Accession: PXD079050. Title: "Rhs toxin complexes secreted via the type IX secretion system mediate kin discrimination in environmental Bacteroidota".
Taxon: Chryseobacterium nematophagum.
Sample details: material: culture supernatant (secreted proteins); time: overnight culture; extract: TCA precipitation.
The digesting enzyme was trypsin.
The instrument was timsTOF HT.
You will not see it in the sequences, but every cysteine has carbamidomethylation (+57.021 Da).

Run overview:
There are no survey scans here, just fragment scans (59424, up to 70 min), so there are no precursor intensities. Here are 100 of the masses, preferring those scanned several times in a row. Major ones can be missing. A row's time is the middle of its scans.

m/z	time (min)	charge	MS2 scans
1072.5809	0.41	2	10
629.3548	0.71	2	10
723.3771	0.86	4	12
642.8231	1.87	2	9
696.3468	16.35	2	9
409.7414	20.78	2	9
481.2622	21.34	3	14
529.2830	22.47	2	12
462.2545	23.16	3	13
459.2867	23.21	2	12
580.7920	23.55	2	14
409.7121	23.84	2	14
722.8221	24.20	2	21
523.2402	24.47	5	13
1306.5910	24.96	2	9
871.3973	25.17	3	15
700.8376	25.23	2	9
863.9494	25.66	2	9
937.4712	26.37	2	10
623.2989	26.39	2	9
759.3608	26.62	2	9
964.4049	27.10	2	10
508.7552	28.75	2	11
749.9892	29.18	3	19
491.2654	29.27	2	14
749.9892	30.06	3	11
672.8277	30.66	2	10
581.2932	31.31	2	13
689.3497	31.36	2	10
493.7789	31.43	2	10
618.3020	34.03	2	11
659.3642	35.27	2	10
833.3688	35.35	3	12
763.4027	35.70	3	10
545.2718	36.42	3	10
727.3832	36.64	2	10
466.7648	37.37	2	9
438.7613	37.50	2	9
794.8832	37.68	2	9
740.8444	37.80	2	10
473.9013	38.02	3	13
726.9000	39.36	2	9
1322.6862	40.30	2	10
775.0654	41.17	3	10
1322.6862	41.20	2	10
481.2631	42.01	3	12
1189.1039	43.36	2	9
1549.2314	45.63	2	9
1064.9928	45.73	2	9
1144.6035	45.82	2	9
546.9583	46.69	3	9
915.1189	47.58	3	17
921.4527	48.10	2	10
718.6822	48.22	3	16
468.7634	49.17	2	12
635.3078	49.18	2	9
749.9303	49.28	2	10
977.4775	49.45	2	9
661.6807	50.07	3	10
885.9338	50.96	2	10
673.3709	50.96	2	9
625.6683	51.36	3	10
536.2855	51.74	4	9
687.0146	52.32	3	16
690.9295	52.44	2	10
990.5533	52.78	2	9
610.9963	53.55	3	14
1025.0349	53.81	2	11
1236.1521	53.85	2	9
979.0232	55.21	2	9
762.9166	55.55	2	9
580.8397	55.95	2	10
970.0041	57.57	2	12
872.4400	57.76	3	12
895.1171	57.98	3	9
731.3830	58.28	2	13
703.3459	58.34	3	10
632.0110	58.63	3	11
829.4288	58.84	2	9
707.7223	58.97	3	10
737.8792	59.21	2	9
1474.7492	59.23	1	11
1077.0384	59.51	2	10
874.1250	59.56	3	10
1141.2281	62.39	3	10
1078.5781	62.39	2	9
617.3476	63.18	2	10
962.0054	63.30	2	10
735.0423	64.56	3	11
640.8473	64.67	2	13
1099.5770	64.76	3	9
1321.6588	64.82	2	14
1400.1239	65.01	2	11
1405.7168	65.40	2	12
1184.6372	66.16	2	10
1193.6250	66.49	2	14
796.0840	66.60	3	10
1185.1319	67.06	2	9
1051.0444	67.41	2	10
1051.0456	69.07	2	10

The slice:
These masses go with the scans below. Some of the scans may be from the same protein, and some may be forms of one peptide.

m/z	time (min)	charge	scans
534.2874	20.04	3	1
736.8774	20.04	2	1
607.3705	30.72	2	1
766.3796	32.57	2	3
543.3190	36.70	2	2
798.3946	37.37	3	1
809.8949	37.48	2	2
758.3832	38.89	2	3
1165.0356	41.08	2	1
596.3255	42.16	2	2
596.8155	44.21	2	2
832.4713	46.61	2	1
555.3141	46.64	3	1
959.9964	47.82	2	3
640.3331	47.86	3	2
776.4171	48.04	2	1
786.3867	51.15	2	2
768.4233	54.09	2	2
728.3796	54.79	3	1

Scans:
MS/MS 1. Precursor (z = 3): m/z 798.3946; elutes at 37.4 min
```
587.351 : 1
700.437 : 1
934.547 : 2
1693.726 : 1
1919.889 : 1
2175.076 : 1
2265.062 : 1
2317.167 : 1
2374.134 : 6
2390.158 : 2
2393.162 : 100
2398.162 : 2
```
Assignment: KAADYYDEAFGNNPHILTPTR (0.90)
Source protein: DegT/DnrJ/EryC1/StrS family aminotransferase (D1632_09295, A0A3M7LB74)
What each peak is:
```
587.351 : 1 [y5]
700.437 : 1 [y6]
934.547 : 2 [y8]
1693.726 : 1 [b15]
1919.889 : 1 [b17]
2175.076 : 1 [?]
2265.062 : 1 [y20]
2317.167 : 1 [?]
2374.134 : 6 [?]
2390.158 : 2 [?]
2393.162 : 100 [precursor]
2398.162 : 2 [?]
```

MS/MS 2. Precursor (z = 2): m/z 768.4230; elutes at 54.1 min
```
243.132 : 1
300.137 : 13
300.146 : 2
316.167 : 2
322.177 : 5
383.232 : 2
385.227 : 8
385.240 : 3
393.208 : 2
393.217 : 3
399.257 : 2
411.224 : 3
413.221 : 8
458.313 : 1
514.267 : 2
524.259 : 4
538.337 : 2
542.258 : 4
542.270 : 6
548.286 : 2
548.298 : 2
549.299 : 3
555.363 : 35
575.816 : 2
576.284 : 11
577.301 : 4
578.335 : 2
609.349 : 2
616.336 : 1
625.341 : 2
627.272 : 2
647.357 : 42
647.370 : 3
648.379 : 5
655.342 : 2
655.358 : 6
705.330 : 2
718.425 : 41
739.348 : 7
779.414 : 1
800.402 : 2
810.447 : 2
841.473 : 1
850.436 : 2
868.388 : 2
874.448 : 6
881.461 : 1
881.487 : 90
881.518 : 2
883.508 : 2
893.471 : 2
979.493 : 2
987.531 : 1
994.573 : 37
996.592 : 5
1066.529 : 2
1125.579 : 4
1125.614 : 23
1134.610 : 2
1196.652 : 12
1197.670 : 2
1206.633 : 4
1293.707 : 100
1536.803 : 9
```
Assignment: EIPAMIYYPVALR (0.99)
Source protein: DegT/DnrJ/EryC1/StrS family aminotransferase (D1632_09295, A0A3M7LB74)
What each peak is:
```
243.132 : 1 [b2]
300.137 : 13 [internal-PAM]
300.146 : 2 [?]
316.167 : 2 [internal-AMI]
322.177 : 5 [b3-H2O]
383.232 : 2 [a4]
385.227 : 8 [?]
385.240 : 3 [?]
393.208 : 2 [?]
393.217 : 3 [b4-H2O]
399.257 : 2 [?]
411.224 : 3 [b4]
413.221 : 8 [internal-IPAM]
458.313 : 1 [y4]
514.267 : 2 [a5]
524.259 : 4 [b5-H2O]
538.337 : 2 [y5-NH3]
542.258 : 4 [?]
542.270 : 6 [b5]
548.286 : 2 [?]
548.298 : 2 [?]
549.299 : 3 [?]
555.363 : 35 [y5]
575.816 : 2 [?]
576.284 : 11 [internal-PAMIY]
577.301 : 4 [?]
578.335 : 2 [?]
609.349 : 2 [?]
616.336 : 1 [?]
625.341 : 2 [?]
627.272 : 2 [?]
647.357 : 42 [y11²⁺]
647.370 : 3 [?]
648.379 : 5 [?]
655.342 : 2 [b6]
655.358 : 6 [?]
705.330 : 2 [?]
718.425 : 41 [y6]
739.348 : 7 [internal-PAMIYY]
779.414 : 1 [?]
800.402 : 2 [b7-H2O]
810.447 : 2 [?]
841.473 : 1 [?]
850.436 : 2 [?]
868.388 : 2 [?]
874.448 : 6 [?]
881.461 : 1 [?]
881.487 : 90 [y7]
881.518 : 2 [?]
883.508 : 2 [?]
893.471 : 2 [?]
979.493 : 2 [?]
987.531 : 1 [?]
994.573 : 37 [y8]
996.592 : 5 [?]
1066.529 : 2 [?]
1125.579 : 4 [?]
1125.614 : 23 [y9]
1134.610 : 2 [?]
1196.652 : 12 [y10]
1197.670 : 2 [?]
1206.633 : 4 [?]
1293.707 : 100 [y11]
1536.803 : 9 [?]
```

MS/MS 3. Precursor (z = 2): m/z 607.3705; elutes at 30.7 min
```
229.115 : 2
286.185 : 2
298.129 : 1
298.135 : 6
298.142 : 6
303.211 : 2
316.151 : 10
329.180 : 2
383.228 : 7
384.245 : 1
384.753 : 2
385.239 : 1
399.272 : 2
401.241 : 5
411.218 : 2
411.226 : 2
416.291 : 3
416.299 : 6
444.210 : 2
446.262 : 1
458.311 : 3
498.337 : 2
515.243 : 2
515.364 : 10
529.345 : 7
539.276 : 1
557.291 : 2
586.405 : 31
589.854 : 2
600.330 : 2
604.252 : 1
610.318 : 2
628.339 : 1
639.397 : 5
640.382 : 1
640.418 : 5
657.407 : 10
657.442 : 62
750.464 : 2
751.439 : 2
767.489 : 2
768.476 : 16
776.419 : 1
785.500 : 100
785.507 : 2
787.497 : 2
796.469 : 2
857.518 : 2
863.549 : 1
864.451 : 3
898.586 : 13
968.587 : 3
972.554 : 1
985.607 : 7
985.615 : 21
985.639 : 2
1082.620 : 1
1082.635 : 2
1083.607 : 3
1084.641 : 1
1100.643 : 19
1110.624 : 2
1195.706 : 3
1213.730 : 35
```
Assignment: LDSIQAAVLRK (0.99)
Source protein: DegT/DnrJ/EryC1/StrS family aminotransferase (D1632_09295, A0A3M7LB74)
What each peak is:
```
229.115 : 2 [b2]
286.185 : 2 [y2-NH3]
298.129 : 1 [?]
298.135 : 6 [?]
298.142 : 6 [b3-H2O]
303.211 : 2 [y2]
316.151 : 10 [b3]
329.180 : 2 [internal-SIQ]
383.228 : 7 [?]
384.245 : 1 [?]
384.753 : 2 [?]
385.239 : 1 [?]
399.272 : 2 [y3-NH3]
401.241 : 5 [?]
411.218 : 2 [?]
411.226 : 2 [b4-H2O]
416.291 : 3 [?]
416.299 : 6 [y3]
444.210 : 2 [internal-DSIQ]
446.262 : 1 [?]
458.311 : 3 [?]
498.337 : 2 [y4-NH3]
515.243 : 2 [?]
515.364 : 10 [y4]
529.345 : 7 [?]
539.276 : 1 [b5-H2O]
557.291 : 2 [b5]
586.405 : 31 [y5]
589.854 : 2 [?]
600.330 : 2 [?]
604.252 : 1 [?]
610.318 : 2 [b6-H2O]
628.339 : 1 [b6]
639.397 : 5 [?]
640.382 : 1 [?]
640.418 : 5 [y6-NH3]
657.407 : 10 [?]
657.442 : 62 [y6]
750.464 : 2 [?]
751.439 : 2 [?]
767.489 : 2 [?]
768.476 : 16 [y7-NH3]
776.419 : 1 [?]
785.500 : 100 [y7]
785.507 : 2 [?]
787.497 : 2 [?]
796.469 : 2 [?]
857.518 : 2 [?]
863.549 : 1 [?]
864.451 : 3 [?]
898.586 : 13 [y8]
968.587 : 3 [y9-NH3]
972.554 : 1 [?]
985.607 : 7 [?]
985.615 : 21 [y9]
985.639 : 2 [?]
1082.620 : 1 [?]
1082.635 : 2 [y10-H2O]
1083.607 : 3 [y10-NH3]
1084.641 : 1 [?]
1100.643 : 19 [y10]
1110.624 : 2 [?]
1195.706 : 3 [?]
1213.730 : 35 [precursor]
```

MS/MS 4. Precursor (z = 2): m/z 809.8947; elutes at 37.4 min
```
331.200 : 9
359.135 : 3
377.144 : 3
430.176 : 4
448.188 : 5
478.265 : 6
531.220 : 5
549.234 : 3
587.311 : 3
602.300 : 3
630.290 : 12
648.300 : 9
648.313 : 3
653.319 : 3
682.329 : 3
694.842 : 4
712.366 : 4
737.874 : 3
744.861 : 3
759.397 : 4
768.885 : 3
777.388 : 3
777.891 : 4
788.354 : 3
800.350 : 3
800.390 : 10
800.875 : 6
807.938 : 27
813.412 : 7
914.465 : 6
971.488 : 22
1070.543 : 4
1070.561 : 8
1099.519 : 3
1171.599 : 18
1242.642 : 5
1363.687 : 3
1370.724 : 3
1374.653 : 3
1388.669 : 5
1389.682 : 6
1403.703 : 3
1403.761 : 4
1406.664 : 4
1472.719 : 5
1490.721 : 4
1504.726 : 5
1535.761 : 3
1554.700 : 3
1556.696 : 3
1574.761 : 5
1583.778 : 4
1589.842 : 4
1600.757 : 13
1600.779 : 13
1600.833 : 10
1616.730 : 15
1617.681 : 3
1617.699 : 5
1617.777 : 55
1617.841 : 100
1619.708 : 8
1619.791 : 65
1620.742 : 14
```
Assignment: AGTM[Oxidation]ATVGTTSFFPSK (0.99)
Source protein: DegT/DnrJ/EryC1/StrS family aminotransferase (D1632_09295, A0A3M7LB74)
What each peak is:
```
331.200 : 9 [y3]
359.135 : 3 [b4-H2O]
377.144 : 3 [b4]
430.176 : 4 [b5-H2O]
448.188 : 5 [b5]
478.265 : 6 [y4]
531.220 : 5 [b6-H2O]
549.234 : 3 [b6]
587.311 : 3 [?]
602.300 : 3 [?]
630.290 : 12 [b7-H2O]
648.300 : 9 [b7]
648.313 : 3 [?]
653.319 : 3 [?]
682.329 : 3 [?]
694.842 : 4 [?]
712.366 : 4 [y6]
737.874 : 3 [?]
744.861 : 3 [?]
759.397 : 4 [?]
768.885 : 3 [?]
777.388 : 3 [?]
777.891 : 4 [precursor-CH4SO²⁺]
788.354 : 3 [b9-H2O]
800.350 : 3 [?]
800.390 : 10 [?]
800.875 : 6 [precursor-H2O²⁺]
807.938 : 27 [?]
813.412 : 7 [y7]
914.465 : 6 [y8]
971.488 : 22 [y9]
1070.543 : 4 [y10]
1070.561 : 8 [?]
1099.519 : 3 [?]
1171.599 : 18 [y11]
1242.642 : 5 [y12]
1363.687 : 3 [?]
1370.724 : 3 [?]
1374.653 : 3 [?]
1388.669 : 5 [?]
1389.682 : 6 [y13]
1403.703 : 3 [?]
1403.761 : 4 [?]
1406.664 : 4 [?]
1472.719 : 5 [y14-H2O]
1490.721 : 4 [y14]
1504.726 : 5 [?]
1535.761 : 3 [?]
1554.700 : 3 [?]
1556.696 : 3 [?]
1574.761 : 5 [?]
1583.778 : 4 [?]
1589.842 : 4 [?]
1600.757 : 13 [?]
1600.779 : 13 [?]
1600.833 : 10 [?]
1616.730 : 15 [?]
1617.681 : 3 [?]
1617.699 : 5 [?]
1617.777 : 55 [?]
1617.841 : 100 [?]
1619.708 : 8 [?]
1619.791 : 65 [?]
1620.742 : 14 [?]
```

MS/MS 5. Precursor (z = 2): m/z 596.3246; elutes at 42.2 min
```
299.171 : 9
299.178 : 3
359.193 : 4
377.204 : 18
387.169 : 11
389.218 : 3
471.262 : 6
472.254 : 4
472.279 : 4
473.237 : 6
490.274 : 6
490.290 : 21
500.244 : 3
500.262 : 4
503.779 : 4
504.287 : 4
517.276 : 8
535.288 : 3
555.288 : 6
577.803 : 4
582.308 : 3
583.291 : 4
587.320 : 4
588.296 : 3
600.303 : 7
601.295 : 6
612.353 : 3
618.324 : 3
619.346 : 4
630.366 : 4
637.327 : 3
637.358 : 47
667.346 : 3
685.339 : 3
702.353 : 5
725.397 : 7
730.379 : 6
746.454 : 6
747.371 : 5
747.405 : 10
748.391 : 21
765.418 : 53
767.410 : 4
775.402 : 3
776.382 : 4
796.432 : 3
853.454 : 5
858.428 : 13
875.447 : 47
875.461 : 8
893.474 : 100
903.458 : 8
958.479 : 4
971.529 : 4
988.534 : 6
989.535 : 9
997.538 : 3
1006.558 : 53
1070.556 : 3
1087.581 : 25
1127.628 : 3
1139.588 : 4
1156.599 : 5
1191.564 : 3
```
Assignment: NALQQFLTEK (0.99)
Source protein: DegT/DnrJ/EryC1/StrS family aminotransferase (D1632_09295, A0A3M7LB74)
What each peak is:
```
299.171 : 9 [b3]
299.178 : 3 [?]
359.193 : 4 [y3-H2O]
377.204 : 18 [y3]
387.169 : 11 [?]
389.218 : 3 [internal-QFL]
471.262 : 6 [?]
472.254 : 4 [?]
472.279 : 4 [y4-H2O]
473.237 : 6 [?]
490.274 : 6 [?]
490.290 : 21 [y4]
500.244 : 3 [?]
500.262 : 4 [?]
503.779 : 4 [y8²⁺]
504.287 : 4 [?]
517.276 : 8 [internal-LQQF]
535.288 : 3 [?]
555.288 : 6 [b5]
577.803 : 4 [?]
582.308 : 3 [?]
583.291 : 4 [?]
587.320 : 4 [precursor-H2O²⁺]
588.296 : 3 [?]
600.303 : 7 [?]
601.295 : 6 [?]
612.353 : 3 [?]
618.324 : 3 [?]
619.346 : 4 [y5-H2O]
630.366 : 4 [?]
637.327 : 3 [?]
637.358 : 47 [y5]
667.346 : 3 [?]
685.339 : 3 [b6-NH3]
702.353 : 5 [b6]
725.397 : 7 [?]
730.379 : 6 [?]
746.454 : 6 [?]
747.371 : 5 [?]
747.405 : 10 [y6-H2O]
748.391 : 21 [y6-NH3]
765.418 : 53 [y6]
767.410 : 4 [?]
775.402 : 3 [?]
776.382 : 4 [?]
796.432 : 3 [?]
853.454 : 5 [?]
858.428 : 13 [?]
875.447 : 47 [?]
875.461 : 8 [y7-H2O]
893.474 : 100 [y7]
903.458 : 8 [?]
958.479 : 4 [?]
971.529 : 4 [?]
988.534 : 6 [y8-H2O]
989.535 : 9 [y8-NH3]
997.538 : 3 [?]
1006.558 : 53 [y8]
1070.556 : 3 [?]
1087.581 : 25 [?]
1127.628 : 3 [?]
1139.588 : 4 [?]
1156.599 : 5 [?]
1191.564 : 3 [?]
```

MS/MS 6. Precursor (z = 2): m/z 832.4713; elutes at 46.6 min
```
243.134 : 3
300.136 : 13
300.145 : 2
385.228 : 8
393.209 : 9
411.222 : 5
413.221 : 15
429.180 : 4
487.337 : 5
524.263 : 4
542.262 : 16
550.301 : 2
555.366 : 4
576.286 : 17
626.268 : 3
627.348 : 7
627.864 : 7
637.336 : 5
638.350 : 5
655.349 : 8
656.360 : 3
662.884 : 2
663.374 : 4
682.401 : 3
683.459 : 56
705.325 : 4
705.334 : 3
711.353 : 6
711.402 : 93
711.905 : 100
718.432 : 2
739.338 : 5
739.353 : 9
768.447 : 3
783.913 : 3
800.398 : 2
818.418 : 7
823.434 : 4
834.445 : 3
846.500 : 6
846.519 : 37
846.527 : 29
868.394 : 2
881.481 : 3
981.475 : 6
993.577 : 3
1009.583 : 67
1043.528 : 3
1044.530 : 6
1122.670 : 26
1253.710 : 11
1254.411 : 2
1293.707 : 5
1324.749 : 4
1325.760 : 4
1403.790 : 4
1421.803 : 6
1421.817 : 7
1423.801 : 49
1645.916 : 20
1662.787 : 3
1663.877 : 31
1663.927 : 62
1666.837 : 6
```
Against scan 2, this peptide measures about 128.10 Da heavier. The peaks in common include that scan's b2, b4, b5 and b6. Moved by the same mass: scan 2's y5 to 683.459 (y6 here), y6 to 846.519 (y7 here), y7 to 1009.583 (y8 here), y8 to 1122.670 (y9 here), y9 to 1253.710 (y10 here).
Assignment: EIPAMIYYPVALRK (0.99)
Source protein: DegT/DnrJ/EryC1/StrS family aminotransferase (D1632_09295, A0A3M7LB74)
What each peak is:
```
243.134 : 3 [b2]
300.136 : 13 [internal-PAM]
300.145 : 2 [?]
385.228 : 8 [?]
393.209 : 9 [b4-H2O]
411.222 : 5 [b4]
413.221 : 15 [internal-IPAM]
429.180 : 4 [?]
487.337 : 5 [y4]
524.263 : 4 [b5-H2O]
542.262 : 16 [b5]
550.301 : 2 [?]
555.366 : 4 [?]
576.286 : 17 [internal-PAMIY]
626.268 : 3 [?]
627.348 : 7 [y10²⁺]
627.864 : 7 [?]
637.336 : 5 [b6-H2O]
638.350 : 5 [?]
655.349 : 8 [b6]
656.360 : 3 [?]
662.884 : 2 [y11²⁺]
663.374 : 4 [?]
682.401 : 3 [?]
683.459 : 56 [y6]
705.325 : 4 [?]
705.334 : 3 [?]
711.353 : 6 [?]
711.402 : 93 [y12²⁺]
711.905 : 100 [y12²⁺ 13C]
718.432 : 2 [?]
739.338 : 5 [?]
739.353 : 9 [internal-PAMIYY]
768.447 : 3 [?]
783.913 : 3 [?]
800.398 : 2 [b7-H2O]
818.418 : 7 [b7]
823.434 : 4 [?]
834.445 : 3 [?]
846.500 : 6 [?]
846.519 : 37 [y7]
846.527 : 29 [?]
868.394 : 2 [?]
881.481 : 3 [?]
981.475 : 6 [b8]
993.577 : 3 [?]
1009.583 : 67 [y8]
1043.528 : 3 [?]
1044.530 : 6 [?]
1122.670 : 26 [y9]
1253.710 : 11 [y10]
1254.411 : 2 [?]
1293.707 : 5 [?]
1324.749 : 4 [y11]
1325.760 : 4 [y11 13C]
1403.790 : 4 [?]
1421.803 : 6 [y12]
1421.817 : 7 [?]
1423.801 : 49 [?]
1645.916 : 20 [?]
1662.787 : 3 [?]
1663.877 : 31 [?]
1663.927 : 62 [precursor]
1666.837 : 6 [?]
```

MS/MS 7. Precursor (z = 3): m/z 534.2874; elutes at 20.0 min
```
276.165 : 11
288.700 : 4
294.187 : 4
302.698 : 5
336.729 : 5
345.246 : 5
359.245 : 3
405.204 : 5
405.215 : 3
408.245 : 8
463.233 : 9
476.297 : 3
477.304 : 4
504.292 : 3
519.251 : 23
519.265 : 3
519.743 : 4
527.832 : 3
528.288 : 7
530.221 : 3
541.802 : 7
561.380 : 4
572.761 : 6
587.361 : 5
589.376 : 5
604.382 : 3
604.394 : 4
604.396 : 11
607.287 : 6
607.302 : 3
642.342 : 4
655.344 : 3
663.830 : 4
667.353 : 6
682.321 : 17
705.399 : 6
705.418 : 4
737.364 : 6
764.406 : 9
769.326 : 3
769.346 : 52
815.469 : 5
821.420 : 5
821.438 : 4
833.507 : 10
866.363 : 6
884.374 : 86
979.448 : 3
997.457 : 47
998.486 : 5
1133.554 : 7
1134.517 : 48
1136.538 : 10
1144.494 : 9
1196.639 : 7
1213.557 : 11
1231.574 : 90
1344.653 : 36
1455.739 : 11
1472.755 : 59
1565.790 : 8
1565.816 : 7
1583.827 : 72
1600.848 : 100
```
Assignment: KKLPHLDSYNETR (0.99)
Source protein: DegT/DnrJ/EryC1/StrS family aminotransferase (D1632_09295, A0A3M7LB74)
What each peak is:
```
276.165 : 11 [y2]
288.700 : 4 [?]
294.187 : 4 [b5-NH3²⁺]
302.698 : 5 [b5²⁺]
336.729 : 5 [?]
345.246 : 5 [?]
359.245 : 3 [b6²⁺]
405.204 : 5 [?]
405.215 : 3 [y3]
408.245 : 8 [b7-NH3²⁺]
463.233 : 9 [internal-PHLD]
476.297 : 3 [internal-KLPH]
477.304 : 4 [?]
504.292 : 3 [?]
519.251 : 23 [y4]
519.265 : 3 [?]
519.743 : 4 [?]
527.832 : 3 [?]
528.288 : 7 [precursor-H2O³⁺]
530.221 : 3 [?]
541.802 : 7 [b9²⁺]
561.380 : 4 [?]
572.761 : 6 [?]
587.361 : 5 [b5-NH3]
589.376 : 5 [?]
604.382 : 3 [?]
604.394 : 4 [b5]
604.396 : 11 [?]
607.287 : 6 [y10-H2O²⁺]
607.302 : 3 [?]
642.342 : 4 [?]
655.344 : 3 [?]
663.830 : 4 [y11-H2O²⁺]
667.353 : 6 [?]
682.321 : 17 [y5]
705.399 : 6 [?]
705.418 : 4 [?]
737.364 : 6 [?]
764.406 : 9 [?]
769.326 : 3 [?]
769.346 : 52 [y6]
815.469 : 5 [b7-NH3]
821.420 : 5 [?]
821.438 : 4 [?]
833.507 : 10 [?]
866.363 : 6 [y7-H2O]
884.374 : 86 [y7]
979.448 : 3 [y8-H2O]
997.457 : 47 [y8]
998.486 : 5 [?]
1133.554 : 7 [?]
1134.517 : 48 [y9]
1136.538 : 10 [?]
1144.494 : 9 [?]
1196.639 : 7 [b10]
1213.557 : 11 [y10-H2O]
1231.574 : 90 [y10]
1344.653 : 36 [y11]
1455.739 : 11 [y12-NH3]
1472.755 : 59 [y12]
1565.790 : 8 [?]
1565.816 : 7 [?]
1583.827 : 72 [?]
1600.848 : 100 [precursor]
```

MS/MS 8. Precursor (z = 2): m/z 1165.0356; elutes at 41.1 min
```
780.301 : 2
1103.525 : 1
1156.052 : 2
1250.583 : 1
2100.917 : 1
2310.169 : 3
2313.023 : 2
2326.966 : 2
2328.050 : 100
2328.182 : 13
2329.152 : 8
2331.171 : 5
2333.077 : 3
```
Assignment: NLGCYGDGGAIFTNNDYLAHR via the M+1 peak (0.60)
Source protein: DegT/DnrJ/EryC1/StrS family aminotransferase (D1632_09295, A0A3M7LB74), if the peptide is right
What each peak is:
```
780.301 : 2 [b7]
1103.525 : 1 [y9]
1156.052 : 2 [?]
1250.583 : 1 [y10]
2100.917 : 1 [y19]
2310.169 : 3 [?]
2313.023 : 2 [?]
2326.966 : 2 [?]
2328.050 : 100 [precursor]
2328.182 : 13 [?]
2329.152 : 8 [?]
2331.171 : 5 [?]
2333.077 : 3 [?]
```

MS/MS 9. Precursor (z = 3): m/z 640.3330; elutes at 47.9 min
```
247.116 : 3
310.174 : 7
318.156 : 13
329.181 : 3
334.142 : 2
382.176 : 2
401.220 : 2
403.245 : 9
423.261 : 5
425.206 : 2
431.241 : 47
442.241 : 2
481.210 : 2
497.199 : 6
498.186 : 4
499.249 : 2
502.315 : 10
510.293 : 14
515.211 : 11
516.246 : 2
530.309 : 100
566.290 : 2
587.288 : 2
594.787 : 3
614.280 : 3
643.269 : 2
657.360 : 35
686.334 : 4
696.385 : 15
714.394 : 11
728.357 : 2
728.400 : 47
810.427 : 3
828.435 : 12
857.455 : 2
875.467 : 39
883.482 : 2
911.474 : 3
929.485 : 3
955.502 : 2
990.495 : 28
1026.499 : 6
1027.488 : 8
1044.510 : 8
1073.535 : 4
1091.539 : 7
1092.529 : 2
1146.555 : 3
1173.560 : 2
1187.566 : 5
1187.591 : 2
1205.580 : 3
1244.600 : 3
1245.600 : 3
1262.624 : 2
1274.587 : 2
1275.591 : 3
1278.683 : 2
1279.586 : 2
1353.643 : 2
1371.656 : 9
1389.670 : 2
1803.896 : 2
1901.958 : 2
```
Assignment: no peptide assigned

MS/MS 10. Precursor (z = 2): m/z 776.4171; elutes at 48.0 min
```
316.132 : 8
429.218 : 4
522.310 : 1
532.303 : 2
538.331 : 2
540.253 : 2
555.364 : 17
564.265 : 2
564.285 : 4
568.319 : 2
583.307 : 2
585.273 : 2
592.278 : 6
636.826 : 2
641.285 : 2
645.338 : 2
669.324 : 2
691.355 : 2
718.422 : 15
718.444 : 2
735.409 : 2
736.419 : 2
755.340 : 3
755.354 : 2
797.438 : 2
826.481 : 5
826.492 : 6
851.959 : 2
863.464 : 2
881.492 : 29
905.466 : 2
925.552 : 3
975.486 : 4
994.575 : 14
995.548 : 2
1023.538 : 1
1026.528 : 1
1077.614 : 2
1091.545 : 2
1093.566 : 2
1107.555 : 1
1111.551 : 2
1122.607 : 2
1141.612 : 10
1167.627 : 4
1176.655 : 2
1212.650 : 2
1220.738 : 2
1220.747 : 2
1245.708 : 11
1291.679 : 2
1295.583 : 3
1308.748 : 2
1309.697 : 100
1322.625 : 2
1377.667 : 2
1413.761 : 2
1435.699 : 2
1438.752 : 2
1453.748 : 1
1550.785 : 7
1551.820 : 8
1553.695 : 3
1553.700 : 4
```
Relative to scan 2, this peptide measures about 15.99 Da heavier. Shared peaks include scan 2's y5, y6, y7 and y8. Shifted by that mass: scan 2's y9 to 1141.612, y10 to 1212.650, y11 to 1309.697.
Assignment: EIPAM[Oxidation]IYYPVALR (0.98)
Source protein: DegT/DnrJ/EryC1/StrS family aminotransferase (D1632_09295, A0A3M7LB74)
What each peak is:
```
316.132 : 8 [internal-PAM[Oxidation]]
429.218 : 4 [internal-IPAM[Oxidation]]
522.310 : 1 [?]
532.303 : 2 [?]
538.331 : 2 [?]
540.253 : 2 [b5-H2O]
555.364 : 17 [y5]
564.265 : 2 [?]
564.285 : 4 [?]
568.319 : 2 [?]
583.307 : 2 [?]
585.273 : 2 [?]
592.278 : 6 [?]
636.826 : 2 [?]
641.285 : 2 [?]
645.338 : 2 [?]
669.324 : 2 [?]
691.355 : 2 [?]
718.422 : 15 [y6]
718.444 : 2 [?]
735.409 : 2 [?]
736.419 : 2 [?]
755.340 : 3 [?]
755.354 : 2 [?]
797.438 : 2 [?]
826.481 : 5 [?]
826.492 : 6 [?]
851.959 : 2 [?]
863.464 : 2 [?]
881.492 : 29 [y7]
905.466 : 2 [?]
925.552 : 3 [?]
975.486 : 4 [?]
994.575 : 14 [y8]
995.548 : 2 [?]
1023.538 : 1 [?]
1026.528 : 1 [?]
1077.614 : 2 [y9-CH4SO]
1091.545 : 2 [?]
1093.566 : 2 [?]
1107.555 : 1 [?]
1111.551 : 2 [?]
1122.607 : 2 [?]
1141.612 : 10 [y9]
1167.627 : 4 [?]
1176.655 : 2 [?]
1212.650 : 2 [y10]
1220.738 : 2 [?]
1220.747 : 2 [?]
1245.708 : 11 [y11-CH4SO]
1291.679 : 2 [?]
1295.583 : 3 [?]
1308.748 : 2 [?]
1309.697 : 100 [y11]
1322.625 : 2 [?]
1377.667 : 2 [?]
1413.761 : 2 [?]
1435.699 : 2 [?]
1438.752 : 2 [?]
1453.748 : 1 [?]
1550.785 : 7 [?]
1551.820 : 8 [precursor]
1553.695 : 3 [?]
1553.700 : 4 [?]
```

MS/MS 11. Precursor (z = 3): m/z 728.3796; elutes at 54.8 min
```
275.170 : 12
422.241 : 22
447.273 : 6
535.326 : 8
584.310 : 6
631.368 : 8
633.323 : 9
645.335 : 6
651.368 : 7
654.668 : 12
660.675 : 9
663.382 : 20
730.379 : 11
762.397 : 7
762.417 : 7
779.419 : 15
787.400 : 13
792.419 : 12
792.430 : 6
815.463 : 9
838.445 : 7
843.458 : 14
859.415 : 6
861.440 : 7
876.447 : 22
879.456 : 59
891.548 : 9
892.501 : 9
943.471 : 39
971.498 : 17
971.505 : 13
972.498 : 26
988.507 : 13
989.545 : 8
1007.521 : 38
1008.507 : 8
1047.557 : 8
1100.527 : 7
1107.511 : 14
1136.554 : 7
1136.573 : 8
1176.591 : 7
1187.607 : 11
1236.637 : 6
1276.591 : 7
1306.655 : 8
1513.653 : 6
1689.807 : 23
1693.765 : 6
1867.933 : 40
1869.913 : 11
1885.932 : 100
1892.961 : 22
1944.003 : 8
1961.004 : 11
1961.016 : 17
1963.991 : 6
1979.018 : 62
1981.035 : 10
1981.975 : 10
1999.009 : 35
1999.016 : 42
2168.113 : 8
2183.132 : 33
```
Assignment: AIIPVHLFGQCANMEEILK (0.99)
Source protein: DegT/DnrJ/EryC1/StrS family aminotransferase (D1632_09295, A0A3M7LB74)
What each peak is:
```
275.170 : 12 [?]
422.241 : 22 [?]
447.273 : 6 [internal-IPVH]
535.326 : 8 [?]
584.310 : 6 [?]
631.368 : 8 [y5]
633.323 : 9 [?]
645.335 : 6 [b12-H2O²⁺]
651.368 : 7 [?]
654.668 : 12 [?]
660.675 : 9 [?]
663.382 : 20 [?]
730.379 : 11 [?]
762.397 : 7 [y6]
762.417 : 7 [?]
779.419 : 15 [?]
787.400 : 13 [?]
792.419 : 12 [?]
792.430 : 6 [?]
815.463 : 9 [?]
838.445 : 7 [?]
843.458 : 14 [?]
859.415 : 6 [y7-NH3]
861.440 : 7 [?]
876.447 : 22 [y7]
879.456 : 59 [?]
891.548 : 9 [b8]
892.501 : 9 [?]
943.471 : 39 [y16²⁺]
971.498 : 17 [?]
971.505 : 13 [?]
972.498 : 26 [?]
988.507 : 13 [?]
989.545 : 8 [?]
1007.521 : 38 [?]
1008.507 : 8 [?]
1047.557 : 8 [y18-H2O²⁺]
1100.527 : 7 [?]
1107.511 : 14 [y9]
1136.554 : 7 [?]
1136.573 : 8 [?]
1176.591 : 7 [?]
1187.607 : 11 [?]
1236.637 : 6 [b11]
1276.591 : 7 [?]
1306.655 : 8 [?]
1513.653 : 6 [?]
1689.807 : 23 [y14]
1693.765 : 6 [?]
1867.933 : 40 [y16-H2O]
1869.913 : 11 [?]
1885.932 : 100 [y16]
1892.961 : 22 [?]
1944.003 : 8 [?]
1961.004 : 11 [?]
1961.016 : 17 [?]
1963.991 : 6 [?]
1979.018 : 62 [?]
1981.035 : 10 [y17-H2O]
1981.975 : 10 [y17-NH3]
1999.009 : 35 [?]
1999.016 : 42 [y17]
2168.113 : 8 [?]
2183.132 : 33 [precursor]
```

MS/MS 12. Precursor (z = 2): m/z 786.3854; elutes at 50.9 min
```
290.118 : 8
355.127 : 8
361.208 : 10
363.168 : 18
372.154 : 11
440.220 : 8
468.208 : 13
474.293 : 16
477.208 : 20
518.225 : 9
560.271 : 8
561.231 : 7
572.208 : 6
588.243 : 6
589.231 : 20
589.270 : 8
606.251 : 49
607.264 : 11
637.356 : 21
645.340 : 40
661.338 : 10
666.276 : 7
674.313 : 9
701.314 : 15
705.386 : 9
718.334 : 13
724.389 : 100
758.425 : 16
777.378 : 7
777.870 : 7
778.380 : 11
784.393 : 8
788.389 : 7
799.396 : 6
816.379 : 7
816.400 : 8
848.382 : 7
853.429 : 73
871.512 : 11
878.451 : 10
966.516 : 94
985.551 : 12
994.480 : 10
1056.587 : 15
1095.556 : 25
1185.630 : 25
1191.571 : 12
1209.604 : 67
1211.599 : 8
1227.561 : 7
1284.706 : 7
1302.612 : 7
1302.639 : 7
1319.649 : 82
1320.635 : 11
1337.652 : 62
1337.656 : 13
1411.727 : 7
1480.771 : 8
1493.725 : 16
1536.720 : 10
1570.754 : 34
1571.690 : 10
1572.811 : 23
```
Assignment: SFQNELESYLDVK (0.99)
Source protein: DegT/DnrJ/EryC1/StrS family aminotransferase (D1632_09295, A0A3M7LB74)
What each peak is:
```
290.118 : 8 [?]
355.127 : 8 [?]
361.208 : 10 [y3]
363.168 : 18 [b3]
372.154 : 11 [internal-QNE]
440.220 : 8 [?]
468.208 : 13 [?]
474.293 : 16 [y4]
477.208 : 20 [b4]
518.225 : 9 [?]
560.271 : 8 [?]
561.231 : 7 [?]
572.208 : 6 [?]
588.243 : 6 [b5-H2O]
589.231 : 20 [b5-NH3]
589.270 : 8 [?]
606.251 : 49 [b5]
607.264 : 11 [?]
637.356 : 21 [y5]
645.340 : 40 [?]
661.338 : 10 [?]
666.276 : 7 [?]
674.313 : 9 [?]
701.314 : 15 [?]
705.386 : 9 [?]
718.334 : 13 [?]
724.389 : 100 [y6]
758.425 : 16 [?]
777.378 : 7 [precursor-H2O²⁺]
777.870 : 7 [precursor-NH3²⁺]
778.380 : 11 [?]
784.393 : 8 [?]
788.389 : 7 [?]
799.396 : 6 [?]
816.379 : 7 [?]
816.400 : 8 [?]
848.382 : 7 [b7]
853.429 : 73 [y7]
871.512 : 11 [?]
878.451 : 10 [?]
966.516 : 94 [y8]
985.551 : 12 [?]
994.480 : 10 [?]
1056.587 : 15 [?]
1095.556 : 25 [y9]
1185.630 : 25 [?]
1191.571 : 12 [?]
1209.604 : 67 [y10]
1211.599 : 8 [?]
1227.561 : 7 [?]
1284.706 : 7 [?]
1302.612 : 7 [?]
1302.639 : 7 [?]
1319.649 : 82 [y11-H2O]
1320.635 : 11 [y11-NH3]
1337.652 : 62 [?]
1337.656 : 13 [y11]
1411.727 : 7 [?]
1480.771 : 8 [?]
1493.725 : 16 [?]
1536.720 : 10 [?]
1570.754 : 34 [?]
1571.690 : 10 [?]
1572.811 : 23 [?]
```

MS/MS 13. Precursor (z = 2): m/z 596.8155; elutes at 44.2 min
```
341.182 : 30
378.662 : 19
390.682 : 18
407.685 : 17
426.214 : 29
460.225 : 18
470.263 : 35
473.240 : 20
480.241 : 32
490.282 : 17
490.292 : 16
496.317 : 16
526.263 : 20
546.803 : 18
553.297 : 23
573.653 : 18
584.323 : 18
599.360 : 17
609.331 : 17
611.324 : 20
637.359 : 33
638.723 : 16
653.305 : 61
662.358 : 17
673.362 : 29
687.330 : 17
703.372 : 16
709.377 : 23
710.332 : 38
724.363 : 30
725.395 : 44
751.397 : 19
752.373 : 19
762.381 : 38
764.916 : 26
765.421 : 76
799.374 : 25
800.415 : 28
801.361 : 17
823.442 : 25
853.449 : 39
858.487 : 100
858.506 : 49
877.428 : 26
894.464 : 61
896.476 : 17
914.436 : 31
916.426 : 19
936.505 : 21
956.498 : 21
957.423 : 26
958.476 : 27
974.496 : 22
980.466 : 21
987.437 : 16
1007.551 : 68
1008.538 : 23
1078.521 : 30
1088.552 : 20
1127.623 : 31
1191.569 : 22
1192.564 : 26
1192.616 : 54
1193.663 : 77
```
Against scan 5, the neutral mass is about 0.98 Da heavier. The peaks in common include that scan's y4, y5 and y6. Shifted by that mass: that scan's y7 to 894.464, y8 to 1007.551.
Assignment: NALQ[Deamidated]QFLTEK (0.98)
Source protein: DegT/DnrJ/EryC1/StrS family aminotransferase (D1632_09295, A0A3M7LB74)
What each peak is:
```
341.182 : 30 [?]
378.662 : 19 [?]
390.682 : 18 [?]
407.685 : 17 [?]
426.214 : 29 [?]
460.225 : 18 [?]
470.263 : 35 [?]
473.240 : 20 [?]
480.241 : 32 [?]
490.282 : 17 [?]
490.292 : 16 [y4]
496.317 : 16 [?]
526.263 : 20 [?]
546.803 : 18 [?]
553.297 : 23 [?]
573.653 : 18 [?]
584.323 : 18 [?]
599.360 : 17 [?]
609.331 : 17 [?]
611.324 : 20 [?]
637.359 : 33 [y5]
638.723 : 16 [?]
653.305 : 61 [?]
662.358 : 17 [?]
673.362 : 29 [?]
687.330 : 17 [?]
703.372 : 16 [?]
709.377 : 23 [?]
710.332 : 38 [?]
724.363 : 30 [?]
725.395 : 44 [?]
751.397 : 19 [?]
752.373 : 19 [?]
762.381 : 38 [?]
764.916 : 26 [?]
765.421 : 76 [y6]
799.374 : 25 [?]
800.415 : 28 [?]
801.361 : 17 [?]
823.442 : 25 [?]
853.449 : 39 [?]
858.487 : 100 [?]
858.506 : 49 [?]
877.428 : 26 [y7-NH3]
894.464 : 61 [y7]
896.476 : 17 [?]
914.436 : 31 [?]
916.426 : 19 [?]
936.505 : 21 [?]
956.498 : 21 [?]
957.423 : 26 [?]
958.476 : 27 [?]
974.496 : 22 [?]
980.466 : 21 [?]
987.437 : 16 [?]
1007.551 : 68 [y8]
1008.538 : 23 [?]
1078.521 : 30 [?]
1088.552 : 20 [?]
1127.623 : 31 [?]
1191.569 : 22 [?]
1192.564 : 26 [?]
1192.616 : 54 [?]
1193.663 : 77 [?]
```

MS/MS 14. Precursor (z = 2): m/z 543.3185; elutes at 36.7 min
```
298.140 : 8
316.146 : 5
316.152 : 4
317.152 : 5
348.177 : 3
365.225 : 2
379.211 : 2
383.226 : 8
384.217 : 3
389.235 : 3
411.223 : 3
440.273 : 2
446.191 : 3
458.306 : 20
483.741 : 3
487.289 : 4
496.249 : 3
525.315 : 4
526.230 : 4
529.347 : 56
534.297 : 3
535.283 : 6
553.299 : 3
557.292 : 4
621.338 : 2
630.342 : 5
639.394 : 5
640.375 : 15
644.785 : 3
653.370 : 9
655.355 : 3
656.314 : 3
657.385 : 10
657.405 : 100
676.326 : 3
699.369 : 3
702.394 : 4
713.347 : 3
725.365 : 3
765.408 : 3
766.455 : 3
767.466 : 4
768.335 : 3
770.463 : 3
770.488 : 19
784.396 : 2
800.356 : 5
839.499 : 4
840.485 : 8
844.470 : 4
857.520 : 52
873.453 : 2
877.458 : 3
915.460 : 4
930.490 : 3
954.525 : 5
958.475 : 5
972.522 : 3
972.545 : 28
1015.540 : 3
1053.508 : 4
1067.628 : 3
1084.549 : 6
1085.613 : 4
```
Against scan 3, this peptide measures about 128.10 Da lighter. The peaks in common include scan 3's b3 and b5. Shifted by that mass: scan 3's y5 to 458.306 (y4 here), y6 to 529.347 (y5 here), y7 to 657.405 (y6 here), y8 to 770.488 (y7 here), y9 to 857.520 (y8 here).
Assignment: LDSIQAAVLR (0.99)
Source protein: DegT/DnrJ/EryC1/StrS family aminotransferase (D1632_09295, A0A3M7LB74)
What each peak is:
```
298.140 : 8 [b3-H2O]
316.146 : 5 [?]
316.152 : 4 [b3]
317.152 : 5 [?]
348.177 : 3 [?]
365.225 : 2 [?]
379.211 : 2 [?]
383.226 : 8 [?]
384.217 : 3 [?]
389.235 : 3 [?]
411.223 : 3 [b4-H2O]
440.273 : 2 [?]
446.191 : 3 [?]
458.306 : 20 [y4]
483.741 : 3 [?]
487.289 : 4 [?]
496.249 : 3 [?]
525.315 : 4 [?]
526.230 : 4 [?]
529.347 : 56 [y5]
534.297 : 3 [?]
535.283 : 6 [?]
553.299 : 3 [?]
557.292 : 4 [b5]
621.338 : 2 [?]
630.342 : 5 [?]
639.394 : 5 [?]
640.375 : 15 [y6-NH3]
644.785 : 3 [?]
653.370 : 9 [?]
655.355 : 3 [?]
656.314 : 3 [?]
657.385 : 10 [?]
657.405 : 100 [y6]
676.326 : 3 [?]
699.369 : 3 [b7]
702.394 : 4 [?]
713.347 : 3 [?]
725.365 : 3 [?]
765.408 : 3 [?]
766.455 : 3 [?]
767.466 : 4 [?]
768.335 : 3 [?]
770.463 : 3 [?]
770.488 : 19 [y7]
784.396 : 2 [?]
800.356 : 5 [?]
839.499 : 4 [y8-H2O]
840.485 : 8 [y8-NH3]
844.470 : 4 [?]
857.520 : 52 [y8]
873.453 : 2 [?]
877.458 : 3 [?]
915.460 : 4 [?]
930.490 : 3 [?]
954.525 : 5 [y9-H2O]
958.475 : 5 [?]
972.522 : 3 [?]
972.545 : 28 [y9]
1015.540 : 3 [?]
1053.508 : 4 [?]
1067.628 : 3 [?]
1084.549 : 6 [?]
1085.613 : 4 [?]
```

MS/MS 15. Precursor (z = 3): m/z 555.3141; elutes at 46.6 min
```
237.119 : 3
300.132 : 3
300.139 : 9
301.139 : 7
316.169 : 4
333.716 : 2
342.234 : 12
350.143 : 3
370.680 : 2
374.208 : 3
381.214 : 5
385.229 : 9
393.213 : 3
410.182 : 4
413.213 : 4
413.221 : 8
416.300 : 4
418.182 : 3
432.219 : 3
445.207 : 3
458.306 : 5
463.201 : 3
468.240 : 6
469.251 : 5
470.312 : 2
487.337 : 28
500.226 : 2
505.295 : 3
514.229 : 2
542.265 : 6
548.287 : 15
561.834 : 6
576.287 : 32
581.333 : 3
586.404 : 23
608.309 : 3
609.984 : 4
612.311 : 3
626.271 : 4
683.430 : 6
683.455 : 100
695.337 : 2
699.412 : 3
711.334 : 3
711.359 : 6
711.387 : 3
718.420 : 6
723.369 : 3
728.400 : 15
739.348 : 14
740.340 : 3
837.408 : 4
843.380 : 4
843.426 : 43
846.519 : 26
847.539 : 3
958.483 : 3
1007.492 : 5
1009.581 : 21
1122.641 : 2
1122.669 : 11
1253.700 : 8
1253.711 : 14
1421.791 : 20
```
The same neutral mass as scan 6, in a different charge state and at about the same time. Recurring here: scan 6's b5, y4, y6, y7, y8, y9, y10 and y12.
Assignment: EIPAMIYYPVALRK (0.99)
Source protein: DegT/DnrJ/EryC1/StrS family aminotransferase (D1632_09295, A0A3M7LB74)
What each peak is:
```
237.119 : 3 [?]
300.132 : 3 [?]
300.139 : 9 [internal-PAM]
301.139 : 7 [?]
316.169 : 4 [internal-AMI]
333.716 : 2 [y6-NH3²⁺]
342.234 : 12 [y6²⁺]
350.143 : 3 [?]
370.680 : 2 [?]
374.208 : 3 [?]
381.214 : 5 [?]
385.229 : 9 [?]
393.213 : 3 [b4-H2O]
410.182 : 4 [?]
413.213 : 4 [?]
413.221 : 8 [internal-IPAM]
416.300 : 4 [y3]
418.182 : 3 [?]
432.219 : 3 [?]
445.207 : 3 [?]
458.306 : 5 [?]
463.201 : 3 [?]
468.240 : 6 [?]
469.251 : 5 [?]
470.312 : 2 [y4-NH3]
487.337 : 28 [y4]
500.226 : 2 [?]
505.295 : 3 [y8²⁺]
514.229 : 2 [?]
542.265 : 6 [b5]
548.287 : 15 [?]
561.834 : 6 [y9²⁺]
576.287 : 32 [internal-PAMIY]
581.333 : 3 [?]
586.404 : 23 [y5]
608.309 : 3 [?]
609.984 : 4 [?]
612.311 : 3 [?]
626.271 : 4 [?]
683.430 : 6 [?]
683.455 : 100 [y6]
695.337 : 2 [?]
699.412 : 3 [?]
711.334 : 3 [?]
711.359 : 6 [?]
711.387 : 3 [?]
718.420 : 6 [?]
723.369 : 3 [?]
728.400 : 15 [?]
739.348 : 14 [internal-PAMIYY]
740.340 : 3 [?]
837.408 : 4 [?]
843.380 : 4 [?]
843.426 : 43 [?]
846.519 : 26 [y7]
847.539 : 3 [?]
958.483 : 3 [?]
1007.492 : 5 [?]
1009.581 : 21 [y8]
1122.641 : 2 [?]
1122.669 : 11 [y9]
1253.700 : 8 [?]
1253.711 : 14 [y10]
1421.791 : 20 [y12]
```

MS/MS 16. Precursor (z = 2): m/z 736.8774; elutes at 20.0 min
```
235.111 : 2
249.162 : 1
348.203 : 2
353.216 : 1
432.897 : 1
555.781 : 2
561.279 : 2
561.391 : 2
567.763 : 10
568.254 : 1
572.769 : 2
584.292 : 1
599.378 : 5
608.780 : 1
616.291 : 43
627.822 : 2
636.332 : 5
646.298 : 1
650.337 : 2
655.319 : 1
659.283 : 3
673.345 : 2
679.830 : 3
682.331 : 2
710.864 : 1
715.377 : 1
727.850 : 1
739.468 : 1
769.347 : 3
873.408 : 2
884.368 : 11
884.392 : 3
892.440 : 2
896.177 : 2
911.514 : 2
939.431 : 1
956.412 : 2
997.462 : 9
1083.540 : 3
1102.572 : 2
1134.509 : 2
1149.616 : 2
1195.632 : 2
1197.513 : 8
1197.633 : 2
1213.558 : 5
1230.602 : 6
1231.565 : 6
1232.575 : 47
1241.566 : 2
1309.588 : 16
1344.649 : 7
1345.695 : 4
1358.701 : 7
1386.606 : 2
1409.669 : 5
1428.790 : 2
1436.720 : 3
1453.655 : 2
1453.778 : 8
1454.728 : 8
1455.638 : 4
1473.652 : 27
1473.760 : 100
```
Compared with scan 7, this peptide measures about 128.10 Da lighter. Shared peaks include scan 7's y6, y7, y8, y9, y10 and y11.
Assignment: KLPHLDSYNETR (0.99)
Source protein: DegT/DnrJ/EryC1/StrS family aminotransferase (D1632_09295, A0A3M7LB74)
What each peak is:
```
235.111 : 2 [?]
249.162 : 1 [?]
348.203 : 2 [internal-LPH]
353.216 : 1 [?]
432.897 : 1 [?]
555.781 : 2 [?]
561.279 : 2 [?]
561.391 : 2 [?]
567.763 : 10 [y9²⁺]
568.254 : 1 [?]
572.769 : 2 [?]
584.292 : 1 [?]
599.378 : 5 [?]
608.780 : 1 [?]
616.291 : 43 [y10²⁺]
627.822 : 2 [?]
636.332 : 5 [?]
646.298 : 1 [?]
650.337 : 2 [?]
655.319 : 1 [?]
659.283 : 3 [?]
673.345 : 2 [?]
679.830 : 3 [?]
682.331 : 2 [?]
710.864 : 1 [?]
715.377 : 1 [?]
727.850 : 1 [?]
739.468 : 1 [?]
769.347 : 3 [y6]
873.408 : 2 [?]
884.368 : 11 [y7]
884.392 : 3 [?]
892.440 : 2 [?]
896.177 : 2 [?]
911.514 : 2 [?]
939.431 : 1 [?]
956.412 : 2 [?]
997.462 : 9 [y8]
1083.540 : 3 [?]
1102.572 : 2 [?]
1134.509 : 2 [y9]
1149.616 : 2 [?]
1195.632 : 2 [?]
1197.513 : 8 [?]
1197.633 : 2 [?]
1213.558 : 5 [y10-H2O]
1230.602 : 6 [?]
1231.565 : 6 [y10]
1232.575 : 47 [?]
1241.566 : 2 [?]
1309.588 : 16 [?]
1344.649 : 7 [y11]
1345.695 : 4 [?]
1358.701 : 7 [?]
1386.606 : 2 [?]
1409.669 : 5 [?]
1428.790 : 2 [?]
1436.720 : 3 [?]
1453.655 : 2 [?]
1453.778 : 8 [?]
1454.728 : 8 [?]
1455.638 : 4 [?]
1473.652 : 27 [?]
1473.760 : 100 [?]
```

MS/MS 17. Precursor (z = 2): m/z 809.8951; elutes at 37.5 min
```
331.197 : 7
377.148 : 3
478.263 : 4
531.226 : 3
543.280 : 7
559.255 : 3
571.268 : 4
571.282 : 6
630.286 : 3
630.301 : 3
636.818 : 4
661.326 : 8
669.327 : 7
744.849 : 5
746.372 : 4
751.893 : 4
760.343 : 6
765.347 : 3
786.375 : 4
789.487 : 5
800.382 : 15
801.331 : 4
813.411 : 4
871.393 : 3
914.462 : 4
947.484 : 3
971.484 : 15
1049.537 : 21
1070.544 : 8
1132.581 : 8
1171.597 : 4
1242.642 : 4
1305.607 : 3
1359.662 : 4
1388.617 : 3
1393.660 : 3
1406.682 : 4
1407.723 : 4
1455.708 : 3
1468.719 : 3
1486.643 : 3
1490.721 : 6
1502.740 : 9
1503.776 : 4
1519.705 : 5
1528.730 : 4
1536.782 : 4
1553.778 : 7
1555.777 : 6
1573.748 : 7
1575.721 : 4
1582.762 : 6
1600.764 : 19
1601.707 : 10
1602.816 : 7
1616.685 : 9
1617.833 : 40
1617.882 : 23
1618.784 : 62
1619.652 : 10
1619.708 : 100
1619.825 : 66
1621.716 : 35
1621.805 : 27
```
Same precursor as scan 4 and at about the same time. The peaks in common include scan 4's y4, y7, y8, y9, y10, y11, y12 and y14.
Assignment: AGTM[Oxidation]ATVGTTSFFPSK (0.90)
Source protein: DegT/DnrJ/EryC1/StrS family aminotransferase (D1632_09295, A0A3M7LB74)
What each peak is:
```
331.197 : 7 [y3]
377.148 : 3 [b4]
478.263 : 4 [y4]
531.226 : 3 [b6-H2O]
543.280 : 7 [?]
559.255 : 3 [?]
571.268 : 4 [?]
571.282 : 6 [?]
630.286 : 3 [b7-H2O]
630.301 : 3 [?]
636.818 : 4 [?]
661.326 : 8 [?]
669.327 : 7 [?]
744.849 : 5 [?]
746.372 : 4 [?]
751.893 : 4 [?]
760.343 : 6 [?]
765.347 : 3 [?]
786.375 : 4 [?]
789.487 : 5 [?]
800.382 : 15 [?]
801.331 : 4 [?]
813.411 : 4 [y7]
871.393 : 3 [?]
914.462 : 4 [y8]
947.484 : 3 [?]
971.484 : 15 [y9]
1049.537 : 21 [?]
1070.544 : 8 [y10]
1132.581 : 8 [?]
1171.597 : 4 [y11]
1242.642 : 4 [y12]
1305.607 : 3 [?]
1359.662 : 4 [?]
1388.617 : 3 [?]
1393.660 : 3 [?]
1406.682 : 4 [?]
1407.723 : 4 [?]
1455.708 : 3 [?]
1468.719 : 3 [?]
1486.643 : 3 [?]
1490.721 : 6 [y14]
1502.740 : 9 [?]
1503.776 : 4 [?]
1519.705 : 5 [?]
1528.730 : 4 [?]
1536.782 : 4 [?]
1553.778 : 7 [?]
1555.777 : 6 [?]
1573.748 : 7 [?]
1575.721 : 4 [?]
1582.762 : 6 [?]
1600.764 : 19 [?]
1601.707 : 10 [?]
1602.816 : 7 [?]
1616.685 : 9 [?]
1617.833 : 40 [?]
1617.882 : 23 [?]
1618.784 : 62 [precursor]
1619.652 : 10 [?]
1619.708 : 100 [?]
1619.825 : 66 [?]
1621.716 : 35 [?]
1621.805 : 27 [?]
```

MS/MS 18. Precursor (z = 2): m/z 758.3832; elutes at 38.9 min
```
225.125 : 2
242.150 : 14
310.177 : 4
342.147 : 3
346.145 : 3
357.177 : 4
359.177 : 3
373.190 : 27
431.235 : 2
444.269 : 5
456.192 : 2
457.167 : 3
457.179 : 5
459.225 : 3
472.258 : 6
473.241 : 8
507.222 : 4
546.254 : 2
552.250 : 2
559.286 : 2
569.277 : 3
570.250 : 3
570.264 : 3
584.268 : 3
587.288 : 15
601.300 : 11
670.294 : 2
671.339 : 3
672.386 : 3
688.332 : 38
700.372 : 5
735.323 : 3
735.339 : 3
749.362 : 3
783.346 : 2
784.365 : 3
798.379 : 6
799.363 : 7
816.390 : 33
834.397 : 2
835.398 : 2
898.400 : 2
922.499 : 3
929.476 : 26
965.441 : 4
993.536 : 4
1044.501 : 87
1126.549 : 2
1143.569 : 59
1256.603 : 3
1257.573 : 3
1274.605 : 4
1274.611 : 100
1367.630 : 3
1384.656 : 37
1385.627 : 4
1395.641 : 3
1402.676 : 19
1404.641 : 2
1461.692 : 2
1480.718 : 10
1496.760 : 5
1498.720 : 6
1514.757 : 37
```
Assignment: IQMVDLQSQYYK (0.99)
Source protein: DegT/DnrJ/EryC1/StrS family aminotransferase (D1632_09295, A0A3M7LB74)
What each peak is:
```
225.125 : 2 [b2-NH3]
242.150 : 14 [b2]
310.177 : 4 [y2]
342.147 : 3 [?]
346.145 : 3 [internal-MVD]
357.177 : 4 [internal-DLQ]
359.177 : 3 [internal-QMV]
373.190 : 27 [b3]
431.235 : 2 [?]
444.269 : 5 [?]
456.192 : 2 [?]
457.167 : 3 [?]
457.179 : 5 [?]
459.225 : 3 [internal-MVDL]
472.258 : 6 [b4]
473.241 : 8 [y3]
507.222 : 4 [internal-QSQY]
546.254 : 2 [?]
552.250 : 2 [?]
559.286 : 2 [?]
569.277 : 3 [b5-H2O]
570.250 : 3 [?]
570.264 : 3 [b5-NH3]
584.268 : 3 [y4-NH3]
587.288 : 15 [b5]
601.300 : 11 [y4]
670.294 : 2 [?]
671.339 : 3 [?]
672.386 : 3 [?]
688.332 : 38 [y5]
700.372 : 5 [b6]
735.323 : 3 [?]
735.339 : 3 [?]
749.362 : 3 [?]
783.346 : 2 [?]
784.365 : 3 [?]
798.379 : 6 [y6-H2O]
799.363 : 7 [y6-NH3]
816.390 : 33 [y6]
834.397 : 2 [?]
835.398 : 2 [?]
898.400 : 2 [?]
922.499 : 3 [?]
929.476 : 26 [y7]
965.441 : 4 [?]
993.536 : 4 [?]
1044.501 : 87 [y8]
1126.549 : 2 [y9-NH3]
1143.569 : 59 [y9]
1256.603 : 3 [y10-H2O]
1257.573 : 3 [?]
1274.605 : 4 [?]
1274.611 : 100 [y10]
1367.630 : 3 [?]
1384.656 : 37 [y11-H2O]
1385.627 : 4 [?]
1395.641 : 3 [?]
1402.676 : 19 [y11]
1404.641 : 2 [?]
1461.692 : 2 [?]
1480.718 : 10 [?]
1496.760 : 5 [?]
1498.720 : 6 [?]
1514.757 : 37 [?]
```

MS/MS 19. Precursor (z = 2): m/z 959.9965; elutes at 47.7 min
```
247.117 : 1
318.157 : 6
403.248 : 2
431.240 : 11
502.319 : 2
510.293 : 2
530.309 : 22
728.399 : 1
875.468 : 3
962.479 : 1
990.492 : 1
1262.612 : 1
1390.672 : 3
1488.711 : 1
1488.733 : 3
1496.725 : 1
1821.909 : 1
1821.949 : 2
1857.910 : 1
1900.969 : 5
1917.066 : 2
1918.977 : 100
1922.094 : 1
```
Assignment: none found

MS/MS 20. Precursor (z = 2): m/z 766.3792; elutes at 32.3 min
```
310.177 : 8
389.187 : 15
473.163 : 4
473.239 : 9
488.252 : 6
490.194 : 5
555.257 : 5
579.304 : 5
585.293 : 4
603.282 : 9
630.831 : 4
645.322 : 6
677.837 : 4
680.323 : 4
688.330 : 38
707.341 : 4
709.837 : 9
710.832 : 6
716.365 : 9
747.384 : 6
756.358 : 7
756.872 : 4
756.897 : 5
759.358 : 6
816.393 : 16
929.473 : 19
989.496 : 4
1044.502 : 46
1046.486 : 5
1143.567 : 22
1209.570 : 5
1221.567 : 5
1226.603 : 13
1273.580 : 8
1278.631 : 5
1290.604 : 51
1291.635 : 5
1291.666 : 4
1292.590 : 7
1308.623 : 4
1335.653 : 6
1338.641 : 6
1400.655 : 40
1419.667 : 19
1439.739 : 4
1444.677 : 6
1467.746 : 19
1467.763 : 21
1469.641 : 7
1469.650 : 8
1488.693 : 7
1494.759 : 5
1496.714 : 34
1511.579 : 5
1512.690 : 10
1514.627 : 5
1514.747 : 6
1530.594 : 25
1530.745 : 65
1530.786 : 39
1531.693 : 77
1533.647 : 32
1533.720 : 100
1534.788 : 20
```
Relative to scan 18, the neutral mass is about 15.99 Da heavier. The peaks in common include scan 18's y2, y3, y5, y6, y7, y8 and y9. Moved by the same mass: scan 18's b3 to 389.187, b4 to 488.252, b5 to 603.282, b6 to 716.365, y10 to 1290.604.
Assignment: IQM[Oxidation]VDLQSQYYK (0.99)
Source protein: DegT/DnrJ/EryC1/StrS family aminotransferase (D1632_09295, A0A3M7LB74)
What each peak is:
```
310.177 : 8 [y2]
389.187 : 15 [b3]
473.163 : 4 [?]
473.239 : 9 [y3]
488.252 : 6 [b4]
490.194 : 5 [internal-QM[Oxidation]VD]
555.257 : 5 [?]
579.304 : 5 [?]
585.293 : 4 [?]
603.282 : 9 [b5]
630.831 : 4 [?]
645.322 : 6 [?]
677.837 : 4 [y11-CH4SO²⁺]
680.323 : 4 [?]
688.330 : 38 [y5]
707.341 : 4 [?]
709.837 : 9 [y11²⁺]
710.832 : 6 [?]
716.365 : 9 [b6]
747.384 : 6 [?]
756.358 : 7 [?]
756.872 : 4 [?]
756.897 : 5 [?]
759.358 : 6 [?]
816.393 : 16 [y6]
929.473 : 19 [y7]
989.496 : 4 [?]
1044.502 : 46 [y8]
1046.486 : 5 [?]
1143.567 : 22 [y9]
1209.570 : 5 [?]
1221.567 : 5 [?]
1226.603 : 13 [y10-CH4SO]
1273.580 : 8 [y10-NH3]
1278.631 : 5 [?]
1290.604 : 51 [y10]
1291.635 : 5 [?]
1291.666 : 4 [?]
1292.590 : 7 [?]
1308.623 : 4 [?]
1335.653 : 6 [?]
1338.641 : 6 [?]
1400.655 : 40 [y11-H2O]
1419.667 : 19 [?]
1439.739 : 4 [?]
1444.677 : 6 [?]
1467.746 : 19 [?]
1467.763 : 21 [?]
1469.641 : 7 [?]
1469.650 : 8 [?]
1488.693 : 7 [?]
1494.759 : 5 [?]
1496.714 : 34 [?]
1511.579 : 5 [?]
1512.690 : 10 [?]
1514.627 : 5 [?]
1514.747 : 6 [?]
1530.594 : 25 [?]
1530.745 : 65 [?]
1530.786 : 39 [?]
1531.693 : 77 [?]
1533.647 : 32 [?]
1533.720 : 100 [?]
1534.788 : 20 [?]
```

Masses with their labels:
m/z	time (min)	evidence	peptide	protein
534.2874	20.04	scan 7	KKLPHLDSYNETR	DegT/DnrJ/EryC1/StrS family aminotransferase (A0A3M7LB74)
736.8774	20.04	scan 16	KLPHLDSYNETR	DegT/DnrJ/EryC1/StrS family aminotransferase (A0A3M7LB74)
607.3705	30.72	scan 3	LDSIQAAVLRK	DegT/DnrJ/EryC1/StrS family aminotransferase (A0A3M7LB74)
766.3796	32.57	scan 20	IQM[Oxidation]VDLQSQYYK	DegT/DnrJ/EryC1/StrS family aminotransferase (A0A3M7LB74)
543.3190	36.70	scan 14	LDSIQAAVLR	DegT/DnrJ/EryC1/StrS family aminotransferase (A0A3M7LB74)
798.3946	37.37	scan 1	KAADYYDEAFGNNPHILTPTR	DegT/DnrJ/EryC1/StrS family aminotransferase (A0A3M7LB74)
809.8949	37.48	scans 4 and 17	AGTM[Oxidation]ATVGTTSFFPSK	DegT/DnrJ/EryC1/StrS family aminotransferase (A0A3M7LB74)
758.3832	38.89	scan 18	IQMVDLQSQYYK	DegT/DnrJ/EryC1/StrS family aminotransferase (A0A3M7LB74)
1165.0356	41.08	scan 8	NLGCYGDGGAIFTNNDYLAHR via the M+1 peak (uncertain)	DegT/DnrJ/EryC1/StrS family aminotransferase (A0A3M7LB74), if the peptide is right
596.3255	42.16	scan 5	NALQQFLTEK	DegT/DnrJ/EryC1/StrS family aminotransferase (A0A3M7LB74)
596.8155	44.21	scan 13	NALQ[Deamidated]QFLTEK	DegT/DnrJ/EryC1/StrS family aminotransferase (A0A3M7LB74)
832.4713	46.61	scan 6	EIPAMIYYPVALRK	DegT/DnrJ/EryC1/StrS family aminotransferase (A0A3M7LB74)
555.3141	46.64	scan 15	EIPAMIYYPVALRK	DegT/DnrJ/EryC1/StrS family aminotransferase (A0A3M7LB74)
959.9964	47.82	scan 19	unknown	-
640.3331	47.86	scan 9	unknown	-
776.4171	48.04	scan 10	EIPAM[Oxidation]IYYPVALR	DegT/DnrJ/EryC1/StrS family aminotransferase (A0A3M7LB74)
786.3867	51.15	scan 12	SFQNELESYLDVK	DegT/DnrJ/EryC1/StrS family aminotransferase (A0A3M7LB74)
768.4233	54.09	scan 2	EIPAMIYYPVALR	DegT/DnrJ/EryC1/StrS family aminotransferase (A0A3M7LB74)
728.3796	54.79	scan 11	AIIPVHLFGQCANMEEILK	DegT/DnrJ/EryC1/StrS family aminotransferase (A0A3M7LB74)

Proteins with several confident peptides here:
- Scans 1, 2, 3, 4, 5, 6, 7, 10, 11, 12, 13, 14, 15, 16, 17, 18 and 20: 12 peptides of DegT/DnrJ/EryC1/StrS family aminotransferase (D1632_09295, A0A3M7LB74). These scans cover residues 4-15, 41-53, 128-146, 177-192, 237-259, 261-281 and 302-325 of its 375 residues. Scan 8 may belong here too.